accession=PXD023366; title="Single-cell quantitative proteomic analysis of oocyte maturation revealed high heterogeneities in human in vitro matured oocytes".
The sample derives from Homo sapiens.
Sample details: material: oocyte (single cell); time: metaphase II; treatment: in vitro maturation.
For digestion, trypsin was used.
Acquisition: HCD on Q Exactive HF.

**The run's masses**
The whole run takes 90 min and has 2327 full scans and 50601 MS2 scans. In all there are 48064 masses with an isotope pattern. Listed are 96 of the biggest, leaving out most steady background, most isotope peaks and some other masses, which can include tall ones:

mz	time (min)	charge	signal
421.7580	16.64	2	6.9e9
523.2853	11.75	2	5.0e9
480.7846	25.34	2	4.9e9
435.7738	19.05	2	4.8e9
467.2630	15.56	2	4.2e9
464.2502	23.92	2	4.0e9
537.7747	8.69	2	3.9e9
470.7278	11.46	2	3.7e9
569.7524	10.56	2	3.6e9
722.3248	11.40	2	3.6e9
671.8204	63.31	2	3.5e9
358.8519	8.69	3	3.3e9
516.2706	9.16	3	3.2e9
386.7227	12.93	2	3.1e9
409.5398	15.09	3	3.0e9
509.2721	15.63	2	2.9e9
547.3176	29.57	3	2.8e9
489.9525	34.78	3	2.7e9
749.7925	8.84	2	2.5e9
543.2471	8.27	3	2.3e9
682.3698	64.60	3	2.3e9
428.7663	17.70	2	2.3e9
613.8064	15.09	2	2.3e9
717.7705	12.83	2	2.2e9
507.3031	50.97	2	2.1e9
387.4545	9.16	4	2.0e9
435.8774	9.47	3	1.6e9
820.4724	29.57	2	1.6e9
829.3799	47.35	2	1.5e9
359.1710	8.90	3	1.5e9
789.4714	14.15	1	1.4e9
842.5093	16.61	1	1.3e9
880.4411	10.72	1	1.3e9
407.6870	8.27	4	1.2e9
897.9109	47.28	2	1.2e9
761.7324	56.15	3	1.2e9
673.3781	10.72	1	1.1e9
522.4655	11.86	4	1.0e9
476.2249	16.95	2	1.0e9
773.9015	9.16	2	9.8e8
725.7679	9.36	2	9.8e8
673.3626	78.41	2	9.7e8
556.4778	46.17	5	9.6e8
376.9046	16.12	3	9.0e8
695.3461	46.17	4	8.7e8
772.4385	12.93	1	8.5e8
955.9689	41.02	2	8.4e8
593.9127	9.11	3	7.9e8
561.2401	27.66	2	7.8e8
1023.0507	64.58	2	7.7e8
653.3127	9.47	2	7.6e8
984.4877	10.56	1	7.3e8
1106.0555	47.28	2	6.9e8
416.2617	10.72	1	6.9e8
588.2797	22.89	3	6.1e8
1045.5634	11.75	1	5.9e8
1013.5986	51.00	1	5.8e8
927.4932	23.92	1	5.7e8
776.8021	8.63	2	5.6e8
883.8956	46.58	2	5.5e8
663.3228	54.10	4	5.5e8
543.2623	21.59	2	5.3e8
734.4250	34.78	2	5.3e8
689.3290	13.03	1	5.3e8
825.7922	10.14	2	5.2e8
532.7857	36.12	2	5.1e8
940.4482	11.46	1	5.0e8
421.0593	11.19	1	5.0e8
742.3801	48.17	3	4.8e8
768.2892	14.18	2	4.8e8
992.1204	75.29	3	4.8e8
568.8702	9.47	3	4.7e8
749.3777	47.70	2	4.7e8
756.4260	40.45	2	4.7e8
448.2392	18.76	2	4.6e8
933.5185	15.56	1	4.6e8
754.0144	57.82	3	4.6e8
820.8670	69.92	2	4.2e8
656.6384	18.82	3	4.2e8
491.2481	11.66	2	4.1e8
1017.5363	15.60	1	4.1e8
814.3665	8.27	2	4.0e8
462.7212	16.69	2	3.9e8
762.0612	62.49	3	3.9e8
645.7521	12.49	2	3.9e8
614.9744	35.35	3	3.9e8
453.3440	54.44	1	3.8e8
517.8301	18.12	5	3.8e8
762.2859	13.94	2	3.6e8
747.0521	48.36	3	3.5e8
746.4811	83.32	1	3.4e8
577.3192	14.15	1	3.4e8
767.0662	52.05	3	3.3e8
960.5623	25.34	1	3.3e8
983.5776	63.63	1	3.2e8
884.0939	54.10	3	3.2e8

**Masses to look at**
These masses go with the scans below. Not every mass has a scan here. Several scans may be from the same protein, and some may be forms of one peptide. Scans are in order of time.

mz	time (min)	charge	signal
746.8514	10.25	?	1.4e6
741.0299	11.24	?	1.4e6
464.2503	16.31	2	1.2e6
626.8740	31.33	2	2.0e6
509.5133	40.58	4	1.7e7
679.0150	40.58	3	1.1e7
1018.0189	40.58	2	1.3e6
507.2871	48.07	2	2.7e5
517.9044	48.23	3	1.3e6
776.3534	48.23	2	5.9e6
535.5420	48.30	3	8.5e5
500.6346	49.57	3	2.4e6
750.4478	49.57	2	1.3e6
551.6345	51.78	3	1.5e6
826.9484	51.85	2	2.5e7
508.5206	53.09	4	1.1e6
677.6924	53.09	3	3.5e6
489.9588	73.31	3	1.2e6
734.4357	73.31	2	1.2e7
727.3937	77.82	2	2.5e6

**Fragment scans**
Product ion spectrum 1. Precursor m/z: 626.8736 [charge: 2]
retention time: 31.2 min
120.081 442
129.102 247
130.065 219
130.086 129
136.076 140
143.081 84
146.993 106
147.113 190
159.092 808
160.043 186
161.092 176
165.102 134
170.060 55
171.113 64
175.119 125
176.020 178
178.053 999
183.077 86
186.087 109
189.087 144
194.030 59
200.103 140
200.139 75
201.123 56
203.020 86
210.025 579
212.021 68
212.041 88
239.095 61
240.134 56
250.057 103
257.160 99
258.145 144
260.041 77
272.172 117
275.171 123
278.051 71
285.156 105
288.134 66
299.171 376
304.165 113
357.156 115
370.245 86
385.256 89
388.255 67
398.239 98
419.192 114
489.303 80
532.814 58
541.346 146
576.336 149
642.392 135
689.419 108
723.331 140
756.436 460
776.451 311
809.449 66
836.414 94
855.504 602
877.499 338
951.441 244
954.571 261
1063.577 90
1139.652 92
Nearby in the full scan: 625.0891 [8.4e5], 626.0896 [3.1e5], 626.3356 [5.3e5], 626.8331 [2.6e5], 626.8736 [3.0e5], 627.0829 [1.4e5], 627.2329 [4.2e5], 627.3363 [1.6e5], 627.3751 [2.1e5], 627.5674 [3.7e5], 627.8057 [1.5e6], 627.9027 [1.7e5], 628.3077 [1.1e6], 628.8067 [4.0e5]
Fragment annotation: 171.113 -> b2 | 175.119 -> y1 | 240.134 -> internal-TGV-18 | 258.145 -> internal-TGV | 272.172 -> y2 | 285.156 -> internal-GQV | 299.171 -> b3 | 370.245 -> a4 | 385.256 -> y3 | 398.239 -> b4 | 532.814 -> y10-18^2+ | 541.346 -> y5 | 642.392 -> y6 | 756.436 -> y7 | 855.504 -> y8 | 954.571 -> y9 | 1139.652 -> y11
Proposed peptide: IGQVVNTGVLPR
How sure: 0.99
Source protein: Importin subunit alpha-8 (KPNA7, A9QM74)
Apparently also in the isolation window: TSWTSLSTIQK (2+, m/z 626.34): 147.113 -> y1 | 189.087 -> b2 | 275.171 -> y2 | 388.255 -> y3 | 489.303 -> y4 | 576.336 -> y5 | 689.419 -> y6 | 776.451 -> y7 | 877.499 -> y8 | 1063.577 -> y9

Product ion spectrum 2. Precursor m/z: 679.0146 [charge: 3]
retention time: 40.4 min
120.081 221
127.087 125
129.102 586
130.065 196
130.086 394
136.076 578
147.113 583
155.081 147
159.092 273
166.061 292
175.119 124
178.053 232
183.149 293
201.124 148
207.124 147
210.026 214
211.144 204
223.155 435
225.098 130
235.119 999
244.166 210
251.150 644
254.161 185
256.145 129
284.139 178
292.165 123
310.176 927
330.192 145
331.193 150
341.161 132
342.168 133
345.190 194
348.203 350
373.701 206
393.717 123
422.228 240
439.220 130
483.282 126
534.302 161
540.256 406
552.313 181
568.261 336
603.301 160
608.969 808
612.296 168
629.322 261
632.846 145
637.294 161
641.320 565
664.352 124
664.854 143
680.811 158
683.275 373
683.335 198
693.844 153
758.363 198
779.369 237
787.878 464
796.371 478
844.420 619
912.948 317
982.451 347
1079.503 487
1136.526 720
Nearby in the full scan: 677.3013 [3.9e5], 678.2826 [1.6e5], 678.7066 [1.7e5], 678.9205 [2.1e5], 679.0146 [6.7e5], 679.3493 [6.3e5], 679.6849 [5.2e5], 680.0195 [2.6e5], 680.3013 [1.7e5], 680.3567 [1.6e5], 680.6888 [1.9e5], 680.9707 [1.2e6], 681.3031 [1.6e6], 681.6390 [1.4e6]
Fragment annotation: 127.087 -> internal-GP-28 | 129.102 -> y1-18 | 130.086 -> y1-17 | 136.076 -> imm(Y) | 147.113 -> y1 | 155.081 -> internal-GP | 159.092 -> imm(W) | 183.149 -> a2 | 201.124 -> internal-IS | 207.124 -> internal-PH-28 | 211.144 -> b2 | 223.155 -> internal-HL-28 | 225.098 -> internal-SH | 235.119 -> internal-PH | 251.150 -> internal-HL | 256.145 -> internal-PW-28 | 284.139 -> internal-PW | 292.165 -> y2-18 | 310.176 -> y2 | 330.192 -> b3-18 | 341.161 -> internal-GPW | 348.203 -> b3 | 439.220 -> y3 | 540.256 -> y8^2+ | 568.261 -> y4 | 608.969 -> y15^3+ | 637.294 -> y10^2+ | 641.320 -> y16^3+ | 680.811 -> y11^2+ | 779.369 -> y13-17^2+ | 787.878 -> y13^2+ | 796.371 -> y6 | 844.420 -> y14^2+ | 912.948 -> y15^2+ | 982.451 -> y7 | 1079.503 -> y8 | 1136.526 -> y9
Proposed peptide: IPHLTISHGPWIDEEYK
How sure: 0.99
Source protein: NACHT, LRR and PYD domains-containing protein 9 (NLRP9, Q7RTR0)

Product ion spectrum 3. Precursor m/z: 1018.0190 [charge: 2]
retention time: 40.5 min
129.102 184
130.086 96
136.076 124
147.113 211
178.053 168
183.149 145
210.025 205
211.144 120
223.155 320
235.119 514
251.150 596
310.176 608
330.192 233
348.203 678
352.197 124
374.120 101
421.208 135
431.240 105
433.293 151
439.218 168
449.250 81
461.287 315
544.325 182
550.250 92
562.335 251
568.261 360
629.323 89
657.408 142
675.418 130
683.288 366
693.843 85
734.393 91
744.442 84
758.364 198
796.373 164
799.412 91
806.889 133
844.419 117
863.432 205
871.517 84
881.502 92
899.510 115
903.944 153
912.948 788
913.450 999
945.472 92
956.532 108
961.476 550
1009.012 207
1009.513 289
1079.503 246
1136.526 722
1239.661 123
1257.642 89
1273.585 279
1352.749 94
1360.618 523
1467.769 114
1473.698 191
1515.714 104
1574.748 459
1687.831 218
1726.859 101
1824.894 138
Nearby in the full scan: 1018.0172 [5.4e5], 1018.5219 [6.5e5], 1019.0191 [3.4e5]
Same neutral mass as scan 2, in a different charge state and at about the same time. Shared peaks include scan 2's y2, y3, y4, y6, y8, y9, y14^2+ and y15^2+.
Fragment annotation: 129.102 -> y1-18 | 130.086 -> y1-17 | 136.076 -> imm(Y) | 147.113 -> y1 | 183.149 -> a2 | 211.144 -> b2 | 223.155 -> internal-HL-28 | 235.119 -> internal-PH | 251.150 -> internal-HL | 310.176 -> y2 | 330.192 -> b3-18 | 348.203 -> b3 | 352.197 -> internal-HLT | 374.120 -> internal-DEE | 421.208 -> y3-18 | 433.293 -> a4 | 439.218 -> y3 | 449.250 -> internal-PHLT | 461.287 -> b4 | 544.325 -> b5-18 | 550.250 -> y4-18 | 562.335 -> b5 | 568.261 -> y4 | 657.408 -> b6-18 | 675.418 -> b6 | 683.288 -> y5 | 734.393 -> b13^2+ | 744.442 -> b7-18 | 796.373 -> y6 | 844.419 -> y14^2+ | 863.432 -> b15^2+ | 871.517 -> a8 | 881.502 -> b8-18 | 899.510 -> b8 | 903.944 -> y15-18^2+ | 912.948 -> y15^2+ | 913.450 -> y15^2+ M+1 | 956.532 -> b9 | 961.476 -> y16^2+ | 1009.012 -> precursor-18^2+ | 1009.513 -> precursor-17^2+ | 1079.503 -> y8 | 1136.526 -> y9 | 1239.661 -> b11 | 1273.585 -> y10 | 1352.749 -> b12 | 1360.618 -> y11 | 1467.769 -> b13 | 1473.698 -> y12 | 1574.748 -> y13 | 1687.831 -> y14 | 1824.894 -> y15
Proposed peptide: IPHLTISHGPWIDEEYK
How sure: 0.99
Source protein: NACHT, LRR and PYD domains-containing protein 9 (NLRP9, Q7RTR0)

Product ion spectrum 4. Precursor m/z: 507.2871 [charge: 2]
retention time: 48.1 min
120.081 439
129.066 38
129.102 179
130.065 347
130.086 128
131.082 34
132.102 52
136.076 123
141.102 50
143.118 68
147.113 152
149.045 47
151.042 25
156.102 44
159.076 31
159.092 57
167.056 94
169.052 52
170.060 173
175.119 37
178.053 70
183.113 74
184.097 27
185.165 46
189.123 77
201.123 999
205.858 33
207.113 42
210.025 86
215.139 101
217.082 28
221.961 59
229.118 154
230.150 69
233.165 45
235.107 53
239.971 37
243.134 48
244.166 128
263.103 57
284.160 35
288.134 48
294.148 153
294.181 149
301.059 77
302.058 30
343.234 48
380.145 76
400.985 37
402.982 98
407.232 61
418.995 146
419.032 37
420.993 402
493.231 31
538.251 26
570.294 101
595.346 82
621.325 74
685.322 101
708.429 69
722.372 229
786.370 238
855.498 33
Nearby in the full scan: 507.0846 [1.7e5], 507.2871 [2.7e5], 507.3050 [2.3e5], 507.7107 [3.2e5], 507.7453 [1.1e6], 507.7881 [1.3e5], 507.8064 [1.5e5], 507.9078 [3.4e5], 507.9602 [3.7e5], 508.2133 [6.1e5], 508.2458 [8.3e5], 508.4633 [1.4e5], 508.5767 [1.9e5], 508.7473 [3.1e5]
Fragment annotation: 120.081 -> imm(F) | 129.102 -> y1-18 | 130.086 -> y1-17 | 131.082 -> a2 | 147.113 -> y1 | 159.076 -> b2 | 288.134 -> b3-18 | 294.181 -> y2 | 595.346 -> y5 | 621.325 -> b6 | 708.429 -> y6 | 855.498 -> y7
Proposed peptide: ASFLTTVFK
How sure: 0.90
Source protein: NACHT, LRR and PYD domains-containing protein 9 (NLRP9, Q7RTR0)

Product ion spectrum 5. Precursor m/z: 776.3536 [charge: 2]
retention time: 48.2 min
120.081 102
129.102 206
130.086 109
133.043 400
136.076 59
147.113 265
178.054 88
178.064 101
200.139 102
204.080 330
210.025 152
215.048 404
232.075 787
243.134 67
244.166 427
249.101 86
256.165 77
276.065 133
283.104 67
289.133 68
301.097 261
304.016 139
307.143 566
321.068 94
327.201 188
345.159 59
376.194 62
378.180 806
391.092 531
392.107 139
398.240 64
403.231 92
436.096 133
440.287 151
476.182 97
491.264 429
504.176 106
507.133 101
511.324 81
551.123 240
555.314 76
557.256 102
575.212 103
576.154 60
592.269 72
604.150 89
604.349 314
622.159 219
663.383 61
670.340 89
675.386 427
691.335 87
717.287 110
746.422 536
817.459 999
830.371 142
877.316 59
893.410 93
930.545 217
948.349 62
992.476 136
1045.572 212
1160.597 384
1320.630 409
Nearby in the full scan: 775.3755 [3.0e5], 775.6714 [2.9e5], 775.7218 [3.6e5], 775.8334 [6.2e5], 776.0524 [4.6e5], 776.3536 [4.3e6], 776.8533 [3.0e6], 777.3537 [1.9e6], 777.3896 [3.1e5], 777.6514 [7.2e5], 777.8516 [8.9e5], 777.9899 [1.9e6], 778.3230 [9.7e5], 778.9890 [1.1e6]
Fragment annotation: 129.102 -> y1-18 | 130.086 -> y1-17 | 133.043 -> imm(C(cam)) | 147.113 -> y1 | 204.080 -> a2 | 232.075 -> b2 | 256.165 -> internal-IAA | 276.065 -> internal-C[Carbamidomethyl]D | 289.133 -> y2-18 | 307.143 -> y2 | 321.068 -> internal-C[Carbamidomethyl]C[Carbamidomethyl] | 327.201 -> internal-IAAA | 345.159 -> internal-IAC[Carbamidomethyl] | 378.180 -> y3 | 391.092 -> internal-C[Carbamidomethyl]DD | 392.107 -> b3 | 436.096 -> internal-C[Carbamidomethyl]C[Carbamidomethyl]D | 491.264 -> y4 | 504.176 -> internal-C[Carbamidomethyl]DDI | 507.133 -> b4 | 551.123 -> internal-C[Carbamidomethyl]C[Carbamidomethyl]DD | 604.150 -> b5-18 | 604.349 -> y5 | 622.159 -> b5 | 675.386 -> y6 | 746.422 -> y7 | 817.459 -> y8 | 877.316 -> b8 | 930.545 -> y9 | 948.349 -> b9 | 1045.572 -> y10 | 1160.597 -> y11 | 1320.630 -> y12
Proposed peptide: AC[Carbamidomethyl]C[Carbamidomethyl]DDIAAALIAC[Carbamidomethyl]K
How sure: 0.99
Source protein: NACHT, LRR and PYD domains-containing protein 9 (NLRP9, Q7RTR0)

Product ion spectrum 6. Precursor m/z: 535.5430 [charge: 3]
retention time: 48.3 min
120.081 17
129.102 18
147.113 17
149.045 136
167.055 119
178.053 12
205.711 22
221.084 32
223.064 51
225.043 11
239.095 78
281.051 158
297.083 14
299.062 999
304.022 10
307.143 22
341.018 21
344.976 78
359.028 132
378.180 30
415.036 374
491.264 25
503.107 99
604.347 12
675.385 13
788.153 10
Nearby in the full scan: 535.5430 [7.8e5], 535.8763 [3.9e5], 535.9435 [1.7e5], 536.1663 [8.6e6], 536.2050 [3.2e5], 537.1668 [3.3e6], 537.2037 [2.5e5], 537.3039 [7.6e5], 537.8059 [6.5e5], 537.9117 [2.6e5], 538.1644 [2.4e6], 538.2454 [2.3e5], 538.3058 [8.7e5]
Fragment annotation: 129.102 -> y1-18 | 147.113 -> y1 | 307.143 -> y2 | 378.180 -> y3 | 491.264 -> y4 | 604.347 -> y5 | 675.385 -> y6 | 788.153 -> b6
Proposed peptide: AC[Carbamidomethyl]C[Carbamidomethyl]DDIAAALIAC[Carbamidomethyl]K + an iron(III) ion in place of three protons (+52.911 Da) (site open)
How sure: 0.40
Source protein: NACHT, LRR and PYD domains-containing protein 9 (NLRP9, Q7RTR0), if the peptide is right

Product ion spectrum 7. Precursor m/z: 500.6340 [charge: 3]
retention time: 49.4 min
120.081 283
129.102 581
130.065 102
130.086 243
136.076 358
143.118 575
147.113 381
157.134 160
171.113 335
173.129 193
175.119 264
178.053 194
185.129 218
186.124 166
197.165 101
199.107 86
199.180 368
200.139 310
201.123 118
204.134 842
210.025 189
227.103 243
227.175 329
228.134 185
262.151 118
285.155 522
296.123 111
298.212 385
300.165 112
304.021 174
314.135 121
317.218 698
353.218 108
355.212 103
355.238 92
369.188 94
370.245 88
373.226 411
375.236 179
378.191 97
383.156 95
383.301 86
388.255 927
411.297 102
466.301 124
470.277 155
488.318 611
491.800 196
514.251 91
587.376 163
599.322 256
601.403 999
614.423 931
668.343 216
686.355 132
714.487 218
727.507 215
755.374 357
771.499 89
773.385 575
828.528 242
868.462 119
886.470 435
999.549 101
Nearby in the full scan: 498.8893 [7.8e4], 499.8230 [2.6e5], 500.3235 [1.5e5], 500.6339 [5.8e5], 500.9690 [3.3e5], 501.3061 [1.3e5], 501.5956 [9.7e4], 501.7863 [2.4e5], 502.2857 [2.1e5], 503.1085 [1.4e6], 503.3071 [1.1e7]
Fragment annotation: 129.102 -> y1-18 | 130.086 -> y1-17 | 147.113 -> y1 | 157.134 -> internal-IA-28 | 173.129 -> internal-SL-28 | 185.129 -> internal-IA | 186.124 -> y2-18 | 199.107 -> internal-PE-28 | 199.180 -> internal-LL-28 | 201.123 -> internal-SL | 204.134 -> y2 | 227.103 -> internal-PE | 227.175 -> internal-LL | 296.123 -> internal-PES-18 | 298.212 -> internal-LIA | 300.165 -> b5^2+ | 314.135 -> internal-PES | 317.218 -> y3 | 355.212 -> b3-18 | 370.245 -> y4-18 | 373.226 -> b3 | 378.191 -> b7-18^2+ | 388.255 -> y4 | 411.297 -> internal-LLIA | 470.277 -> b4 | 514.251 -> internal-PESSL | 599.322 -> b5 | 614.423 -> y6 | 668.343 -> b6-18 | 686.355 -> b6 | 727.507 -> y7 | 755.374 -> b7-18 | 773.385 -> b7 | 868.462 -> b8-18 | 886.470 -> b8 | 999.549 -> b9
Proposed peptide: KMLPESSLLIALGK
How sure: 0.99
Source protein: NACHT, LRR and PYD domains-containing protein 9 (NLRP9, Q7RTR0)
Apparently also in the isolation window: GLNIILISR (2+, m/z 499.82): 171.113 -> b2 | 175.119 -> y1 | 262.151 -> y2 | 285.155 -> b3 | 375.236 -> y3 | 488.318 -> y4 | 601.403 -> y5 | 714.487 -> y6 | 828.528 -> y7

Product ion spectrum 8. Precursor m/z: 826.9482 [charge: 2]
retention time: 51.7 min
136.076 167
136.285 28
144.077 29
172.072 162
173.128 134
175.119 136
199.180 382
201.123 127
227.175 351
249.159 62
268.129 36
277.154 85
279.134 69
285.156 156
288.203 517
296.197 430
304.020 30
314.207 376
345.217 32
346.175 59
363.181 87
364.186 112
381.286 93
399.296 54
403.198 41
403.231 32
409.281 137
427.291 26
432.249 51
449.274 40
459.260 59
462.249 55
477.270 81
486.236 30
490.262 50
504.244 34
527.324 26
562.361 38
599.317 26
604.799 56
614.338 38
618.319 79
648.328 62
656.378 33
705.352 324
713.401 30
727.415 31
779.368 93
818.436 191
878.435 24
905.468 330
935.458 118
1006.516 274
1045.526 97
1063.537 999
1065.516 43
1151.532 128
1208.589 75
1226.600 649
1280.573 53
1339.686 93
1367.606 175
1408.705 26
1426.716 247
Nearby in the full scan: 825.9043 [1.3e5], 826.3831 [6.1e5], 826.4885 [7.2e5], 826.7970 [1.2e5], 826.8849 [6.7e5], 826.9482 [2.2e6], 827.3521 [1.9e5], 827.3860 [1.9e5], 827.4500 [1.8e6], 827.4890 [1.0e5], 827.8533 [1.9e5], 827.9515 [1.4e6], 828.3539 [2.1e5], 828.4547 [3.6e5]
Fragment annotation: 136.076 -> imm(Y) | 173.128 -> internal-LS-28 | 175.119 -> y1 | 199.180 -> a2 | 201.123 -> internal-LS | 227.175 -> b2 | 249.159 -> internal-LY-28 | 277.154 -> internal-LY | 288.203 -> y2 | 296.197 -> b3-18 | 314.207 -> b3 | 346.175 -> internal-SLY-18 | 364.186 -> internal-SLY | 399.296 -> a4 | 403.231 -> y3 | 409.281 -> b4-18 | 427.291 -> b4 | 477.270 -> internal-LSLY | 490.262 -> y4 | 604.799 -> y11-18^2+ | 618.319 -> y5 | 705.352 -> y6 | 818.436 -> y7 | 905.468 -> y8 | 1006.516 -> y9 | 1045.526 -> y10-18 | 1063.537 -> y10 | 1208.589 -> y11-18 | 1226.600 -> y11 | 1339.686 -> y12 | 1408.705 -> y13-18 | 1426.716 -> y13
Proposed peptide: LLSLYGTSLSQSDIR
How sure: 0.99
Source protein: NACHT, LRR and PYD domains-containing protein 9 (NLRP9, Q7RTR0)
Apparently also in the isolation window: NGLSESEGVMWVGMR (2+, m/z 826.38): 172.072 -> b2 | 285.156 -> b3 | 363.181 -> y3 | 462.249 -> y4 | 648.328 -> y5 | 779.368 -> y6 | 878.435 -> y7 | 935.458 -> y8 | 1151.532 -> y10 | 1280.573 -> y11 | 1367.606 -> y12

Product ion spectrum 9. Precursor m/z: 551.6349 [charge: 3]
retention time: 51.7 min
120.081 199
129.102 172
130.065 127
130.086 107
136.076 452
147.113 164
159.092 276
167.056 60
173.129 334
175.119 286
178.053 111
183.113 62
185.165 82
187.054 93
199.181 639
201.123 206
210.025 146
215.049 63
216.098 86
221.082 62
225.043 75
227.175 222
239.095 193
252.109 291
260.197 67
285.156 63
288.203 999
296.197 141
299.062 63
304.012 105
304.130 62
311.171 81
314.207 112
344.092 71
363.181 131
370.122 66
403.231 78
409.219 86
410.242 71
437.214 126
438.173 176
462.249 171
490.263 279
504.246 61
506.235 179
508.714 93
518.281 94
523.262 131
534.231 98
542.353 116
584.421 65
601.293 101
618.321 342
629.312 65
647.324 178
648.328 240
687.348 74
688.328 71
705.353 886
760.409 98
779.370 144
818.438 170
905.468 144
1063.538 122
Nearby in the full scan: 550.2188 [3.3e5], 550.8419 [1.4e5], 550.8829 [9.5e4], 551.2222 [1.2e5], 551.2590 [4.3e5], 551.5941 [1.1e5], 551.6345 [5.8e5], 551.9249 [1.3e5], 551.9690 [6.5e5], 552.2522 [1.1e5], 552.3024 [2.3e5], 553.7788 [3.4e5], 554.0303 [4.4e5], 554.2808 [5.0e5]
Same neutral mass as scan 8, in a different charge state and at about the same time. Recurring here: that scan's y2, y3, y4, y5, y6, y7, y8 and y10.
Fragment annotation: 136.076 -> imm(Y) | 173.129 -> internal-LS-28 | 175.119 -> y1 | 183.113 -> internal-LS-18 | 199.181 -> a2 | 201.123 -> internal-LS | 216.098 -> internal-SQ | 227.175 -> b2 | 288.203 -> y2 | 296.197 -> b3-18 | 314.207 -> b3 | 403.231 -> y3 | 490.263 -> y4 | 523.262 -> y10-18^2+ | 601.293 -> y5-17 | 618.321 -> y5 | 687.348 -> y6-18 | 688.328 -> y6-17 | 705.353 -> y6 | 818.438 -> y7 | 905.468 -> y8 | 1063.538 -> y10
Proposed peptide: LLSLYGTSLSQSDIR
How sure: 0.99
Source protein: NACHT, LRR and PYD domains-containing protein 9 (NLRP9, Q7RTR0)

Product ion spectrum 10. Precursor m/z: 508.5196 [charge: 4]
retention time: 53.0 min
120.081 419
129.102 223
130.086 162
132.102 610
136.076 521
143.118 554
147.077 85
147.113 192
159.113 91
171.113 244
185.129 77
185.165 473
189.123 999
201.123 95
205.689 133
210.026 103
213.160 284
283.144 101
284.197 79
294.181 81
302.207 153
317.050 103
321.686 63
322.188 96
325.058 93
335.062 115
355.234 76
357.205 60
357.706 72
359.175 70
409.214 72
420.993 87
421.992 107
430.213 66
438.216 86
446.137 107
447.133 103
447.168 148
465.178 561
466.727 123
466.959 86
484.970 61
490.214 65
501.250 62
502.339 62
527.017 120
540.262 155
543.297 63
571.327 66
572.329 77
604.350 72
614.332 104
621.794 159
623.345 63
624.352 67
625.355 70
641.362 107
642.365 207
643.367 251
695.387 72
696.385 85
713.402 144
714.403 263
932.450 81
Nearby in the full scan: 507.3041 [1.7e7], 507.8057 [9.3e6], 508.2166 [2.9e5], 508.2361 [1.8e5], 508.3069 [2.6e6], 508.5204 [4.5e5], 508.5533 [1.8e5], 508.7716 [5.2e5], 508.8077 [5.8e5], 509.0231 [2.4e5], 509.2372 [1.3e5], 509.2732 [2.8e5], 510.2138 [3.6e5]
Fragment annotation: 120.081 -> imm(F) | 129.102 -> y1-18 | 130.086 -> y1-17 | 136.076 -> imm(Y) | 147.113 -> y1 | 294.181 -> y2 | 438.216 -> y7^2+ | 466.727 -> y8^2+ | 502.339 -> b4 | 540.262 -> y9^2+ | 621.794 -> y10^2+ | 623.345 -> y5 | 932.450 -> y8
Proposed peptide: KLIFTSVYFGHDSELFK
How sure: 0.99
Source protein: NACHT, LRR and PYD domains-containing protein 9 (NLRP9, Q7RTR0)

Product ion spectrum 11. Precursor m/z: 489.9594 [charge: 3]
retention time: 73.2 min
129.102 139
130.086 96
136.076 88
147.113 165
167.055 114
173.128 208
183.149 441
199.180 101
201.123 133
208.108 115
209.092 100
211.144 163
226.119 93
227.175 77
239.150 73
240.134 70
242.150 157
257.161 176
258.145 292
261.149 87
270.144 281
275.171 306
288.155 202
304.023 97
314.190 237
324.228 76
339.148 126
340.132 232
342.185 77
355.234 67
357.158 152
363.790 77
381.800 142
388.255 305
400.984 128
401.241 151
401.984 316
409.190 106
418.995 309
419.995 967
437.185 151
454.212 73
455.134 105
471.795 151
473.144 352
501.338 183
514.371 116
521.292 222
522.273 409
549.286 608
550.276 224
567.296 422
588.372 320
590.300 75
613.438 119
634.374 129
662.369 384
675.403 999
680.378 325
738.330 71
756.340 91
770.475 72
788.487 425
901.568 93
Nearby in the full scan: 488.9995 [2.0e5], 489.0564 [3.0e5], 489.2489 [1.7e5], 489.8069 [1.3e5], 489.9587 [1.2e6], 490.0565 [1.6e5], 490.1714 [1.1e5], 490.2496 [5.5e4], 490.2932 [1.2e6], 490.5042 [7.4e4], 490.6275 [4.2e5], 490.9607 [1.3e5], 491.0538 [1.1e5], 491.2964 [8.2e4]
Fragment annotation: 129.102 -> y1-18 | 130.086 -> y1-17 | 147.113 -> y1 | 173.128 -> internal-LS-28 | 183.149 -> internal-PI-28 | 199.180 -> internal-II-28 | 201.123 -> internal-LS | 208.108 -> b2-18 | 209.092 -> b2-17 | 211.144 -> internal-PI | 226.119 -> b2 | 227.175 -> internal-II | 242.150 -> internal-LQ | 257.161 -> y2-18 | 258.145 -> y2-17 | 270.144 -> internal-LSS-18 | 275.171 -> y2 | 288.155 -> internal-LSS | 324.228 -> internal-PII | 339.148 -> b3-18 | 340.132 -> b3-17 | 342.185 -> internal-MPI | 355.234 -> internal-LLQ | 357.158 -> b3 | 388.255 -> y3 | 401.241 -> internal-ILSS | 437.185 -> b4-17 | 454.212 -> b4 | 501.338 -> y4 | 549.286 -> b5-18 | 567.296 -> b5 | 588.372 -> y5 | 662.369 -> b6-18 | 675.403 -> y6 | 680.378 -> b6 | 770.475 -> y7-18 | 788.487 -> y7 | 901.568 -> y8
Proposed peptide: QPMPIILSSLLQK
How sure: 0.99
Source protein: NACHT, LRR and PYD domains-containing protein 9 (NLRP9, Q7RTR0)

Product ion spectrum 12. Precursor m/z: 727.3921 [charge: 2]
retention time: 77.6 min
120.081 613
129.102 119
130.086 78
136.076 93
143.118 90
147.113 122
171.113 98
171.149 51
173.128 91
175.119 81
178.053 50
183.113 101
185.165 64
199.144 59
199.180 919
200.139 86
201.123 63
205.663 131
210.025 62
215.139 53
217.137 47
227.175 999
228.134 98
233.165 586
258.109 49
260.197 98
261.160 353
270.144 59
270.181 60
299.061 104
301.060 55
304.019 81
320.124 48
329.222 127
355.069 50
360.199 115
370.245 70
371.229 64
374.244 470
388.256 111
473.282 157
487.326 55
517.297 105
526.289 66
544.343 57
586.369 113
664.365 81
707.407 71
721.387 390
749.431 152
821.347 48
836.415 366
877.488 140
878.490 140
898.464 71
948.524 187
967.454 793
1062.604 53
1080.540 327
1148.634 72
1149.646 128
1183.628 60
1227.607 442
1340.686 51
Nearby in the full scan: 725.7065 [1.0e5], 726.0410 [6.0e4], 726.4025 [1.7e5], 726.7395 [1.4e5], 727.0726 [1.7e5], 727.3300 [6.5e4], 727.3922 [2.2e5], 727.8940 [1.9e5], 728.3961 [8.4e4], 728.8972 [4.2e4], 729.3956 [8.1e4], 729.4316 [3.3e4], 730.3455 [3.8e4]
Fragment annotation: 120.081 -> imm(F) | 129.102 -> y1-18 | 130.086 -> y1-17 | 147.113 -> y1 | 199.180 -> a2 | 227.175 -> b2 | 233.165 -> internal-LF-28 | 258.109 -> internal-EQ | 260.197 -> y2 | 261.160 -> internal-LF | 320.124 -> internal-DGF | 370.245 -> y3-18 | 371.229 -> y3-17 | 374.244 -> b3 | 388.256 -> y3 | 487.326 -> b4 | 517.297 -> y4 | 664.365 -> y5 | 721.387 -> y6 | 836.415 -> y7 | 967.454 -> y8 | 1080.540 -> y9 | 1227.607 -> y10 | 1340.686 -> y11
Proposed peptide: ILFIMDGFEQLK
How sure: 0.99
Source protein: NACHT, LRR and PYD domains-containing protein 9 (NLRP9, Q7RTR0)
Apparently also in the isolation window: QVTITGSAASISLAQYLINAR (3+, m/z 726.40): 175.119 -> y1 | 228.134 -> b2 | 360.199 -> y3 | 473.282 -> y4 | 586.369 -> y5 | 749.431 -> y6 | 877.488 -> y7 | 948.524 -> y8 | 1148.634 -> y10

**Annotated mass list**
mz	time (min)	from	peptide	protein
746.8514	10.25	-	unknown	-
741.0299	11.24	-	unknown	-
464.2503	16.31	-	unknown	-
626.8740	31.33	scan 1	IGQVVNTGVLPR	KPNA7
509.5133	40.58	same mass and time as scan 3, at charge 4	IPHLTISHGPWIDEEYK	NLRP9
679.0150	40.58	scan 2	IPHLTISHGPWIDEEYK	NLRP9
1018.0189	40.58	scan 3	IPHLTISHGPWIDEEYK	NLRP9
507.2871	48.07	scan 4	ASFLTTVFK	NLRP9
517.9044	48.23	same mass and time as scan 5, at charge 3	AC[Carbamidomethyl]C[Carbamidomethyl]DDIAAALIAC[Carbamidomethyl]K	NLRP9
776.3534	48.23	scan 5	AC[Carbamidomethyl]C[Carbamidomethyl]DDIAAALIAC[Carbamidomethyl]K	NLRP9
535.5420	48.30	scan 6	AC[Carbamidomethyl]C[Carbamidomethyl]DDIAAALIAC[Carbamidomethyl]K with an iron(III) ion in place of three protons (+52.911 Da) (unlocalised) (only a guess)	NLRP9, if the peptide is right
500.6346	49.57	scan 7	KMLPESSLLIALGK	NLRP9
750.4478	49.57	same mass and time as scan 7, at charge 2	KMLPESSLLIALGK	NLRP9
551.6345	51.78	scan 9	LLSLYGTSLSQSDIR	NLRP9
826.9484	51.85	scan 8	LLSLYGTSLSQSDIR	NLRP9
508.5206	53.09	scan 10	KLIFTSVYFGHDSELFK	NLRP9
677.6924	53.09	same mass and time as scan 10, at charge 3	KLIFTSVYFGHDSELFK	NLRP9
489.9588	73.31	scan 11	QPMPIILSSLLQK	NLRP9
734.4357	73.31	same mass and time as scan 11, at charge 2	QPMPIILSSLLQK	NLRP9
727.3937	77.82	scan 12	ILFIMDGFEQLK	NLRP9

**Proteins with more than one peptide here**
- Scans 2, 3, 4, 5, 7, 8, 9, 10, 11 and 12: 8 peptides of NACHT, LRR and PYD domains-containing protein 9 (NLRP9, Q7RTR0). These scans cover residues 223-234, 251-277, 369-377, 663-679, 689-703, 900-913 and 969-985 of its 991 residues. Scan 6 may belong here too.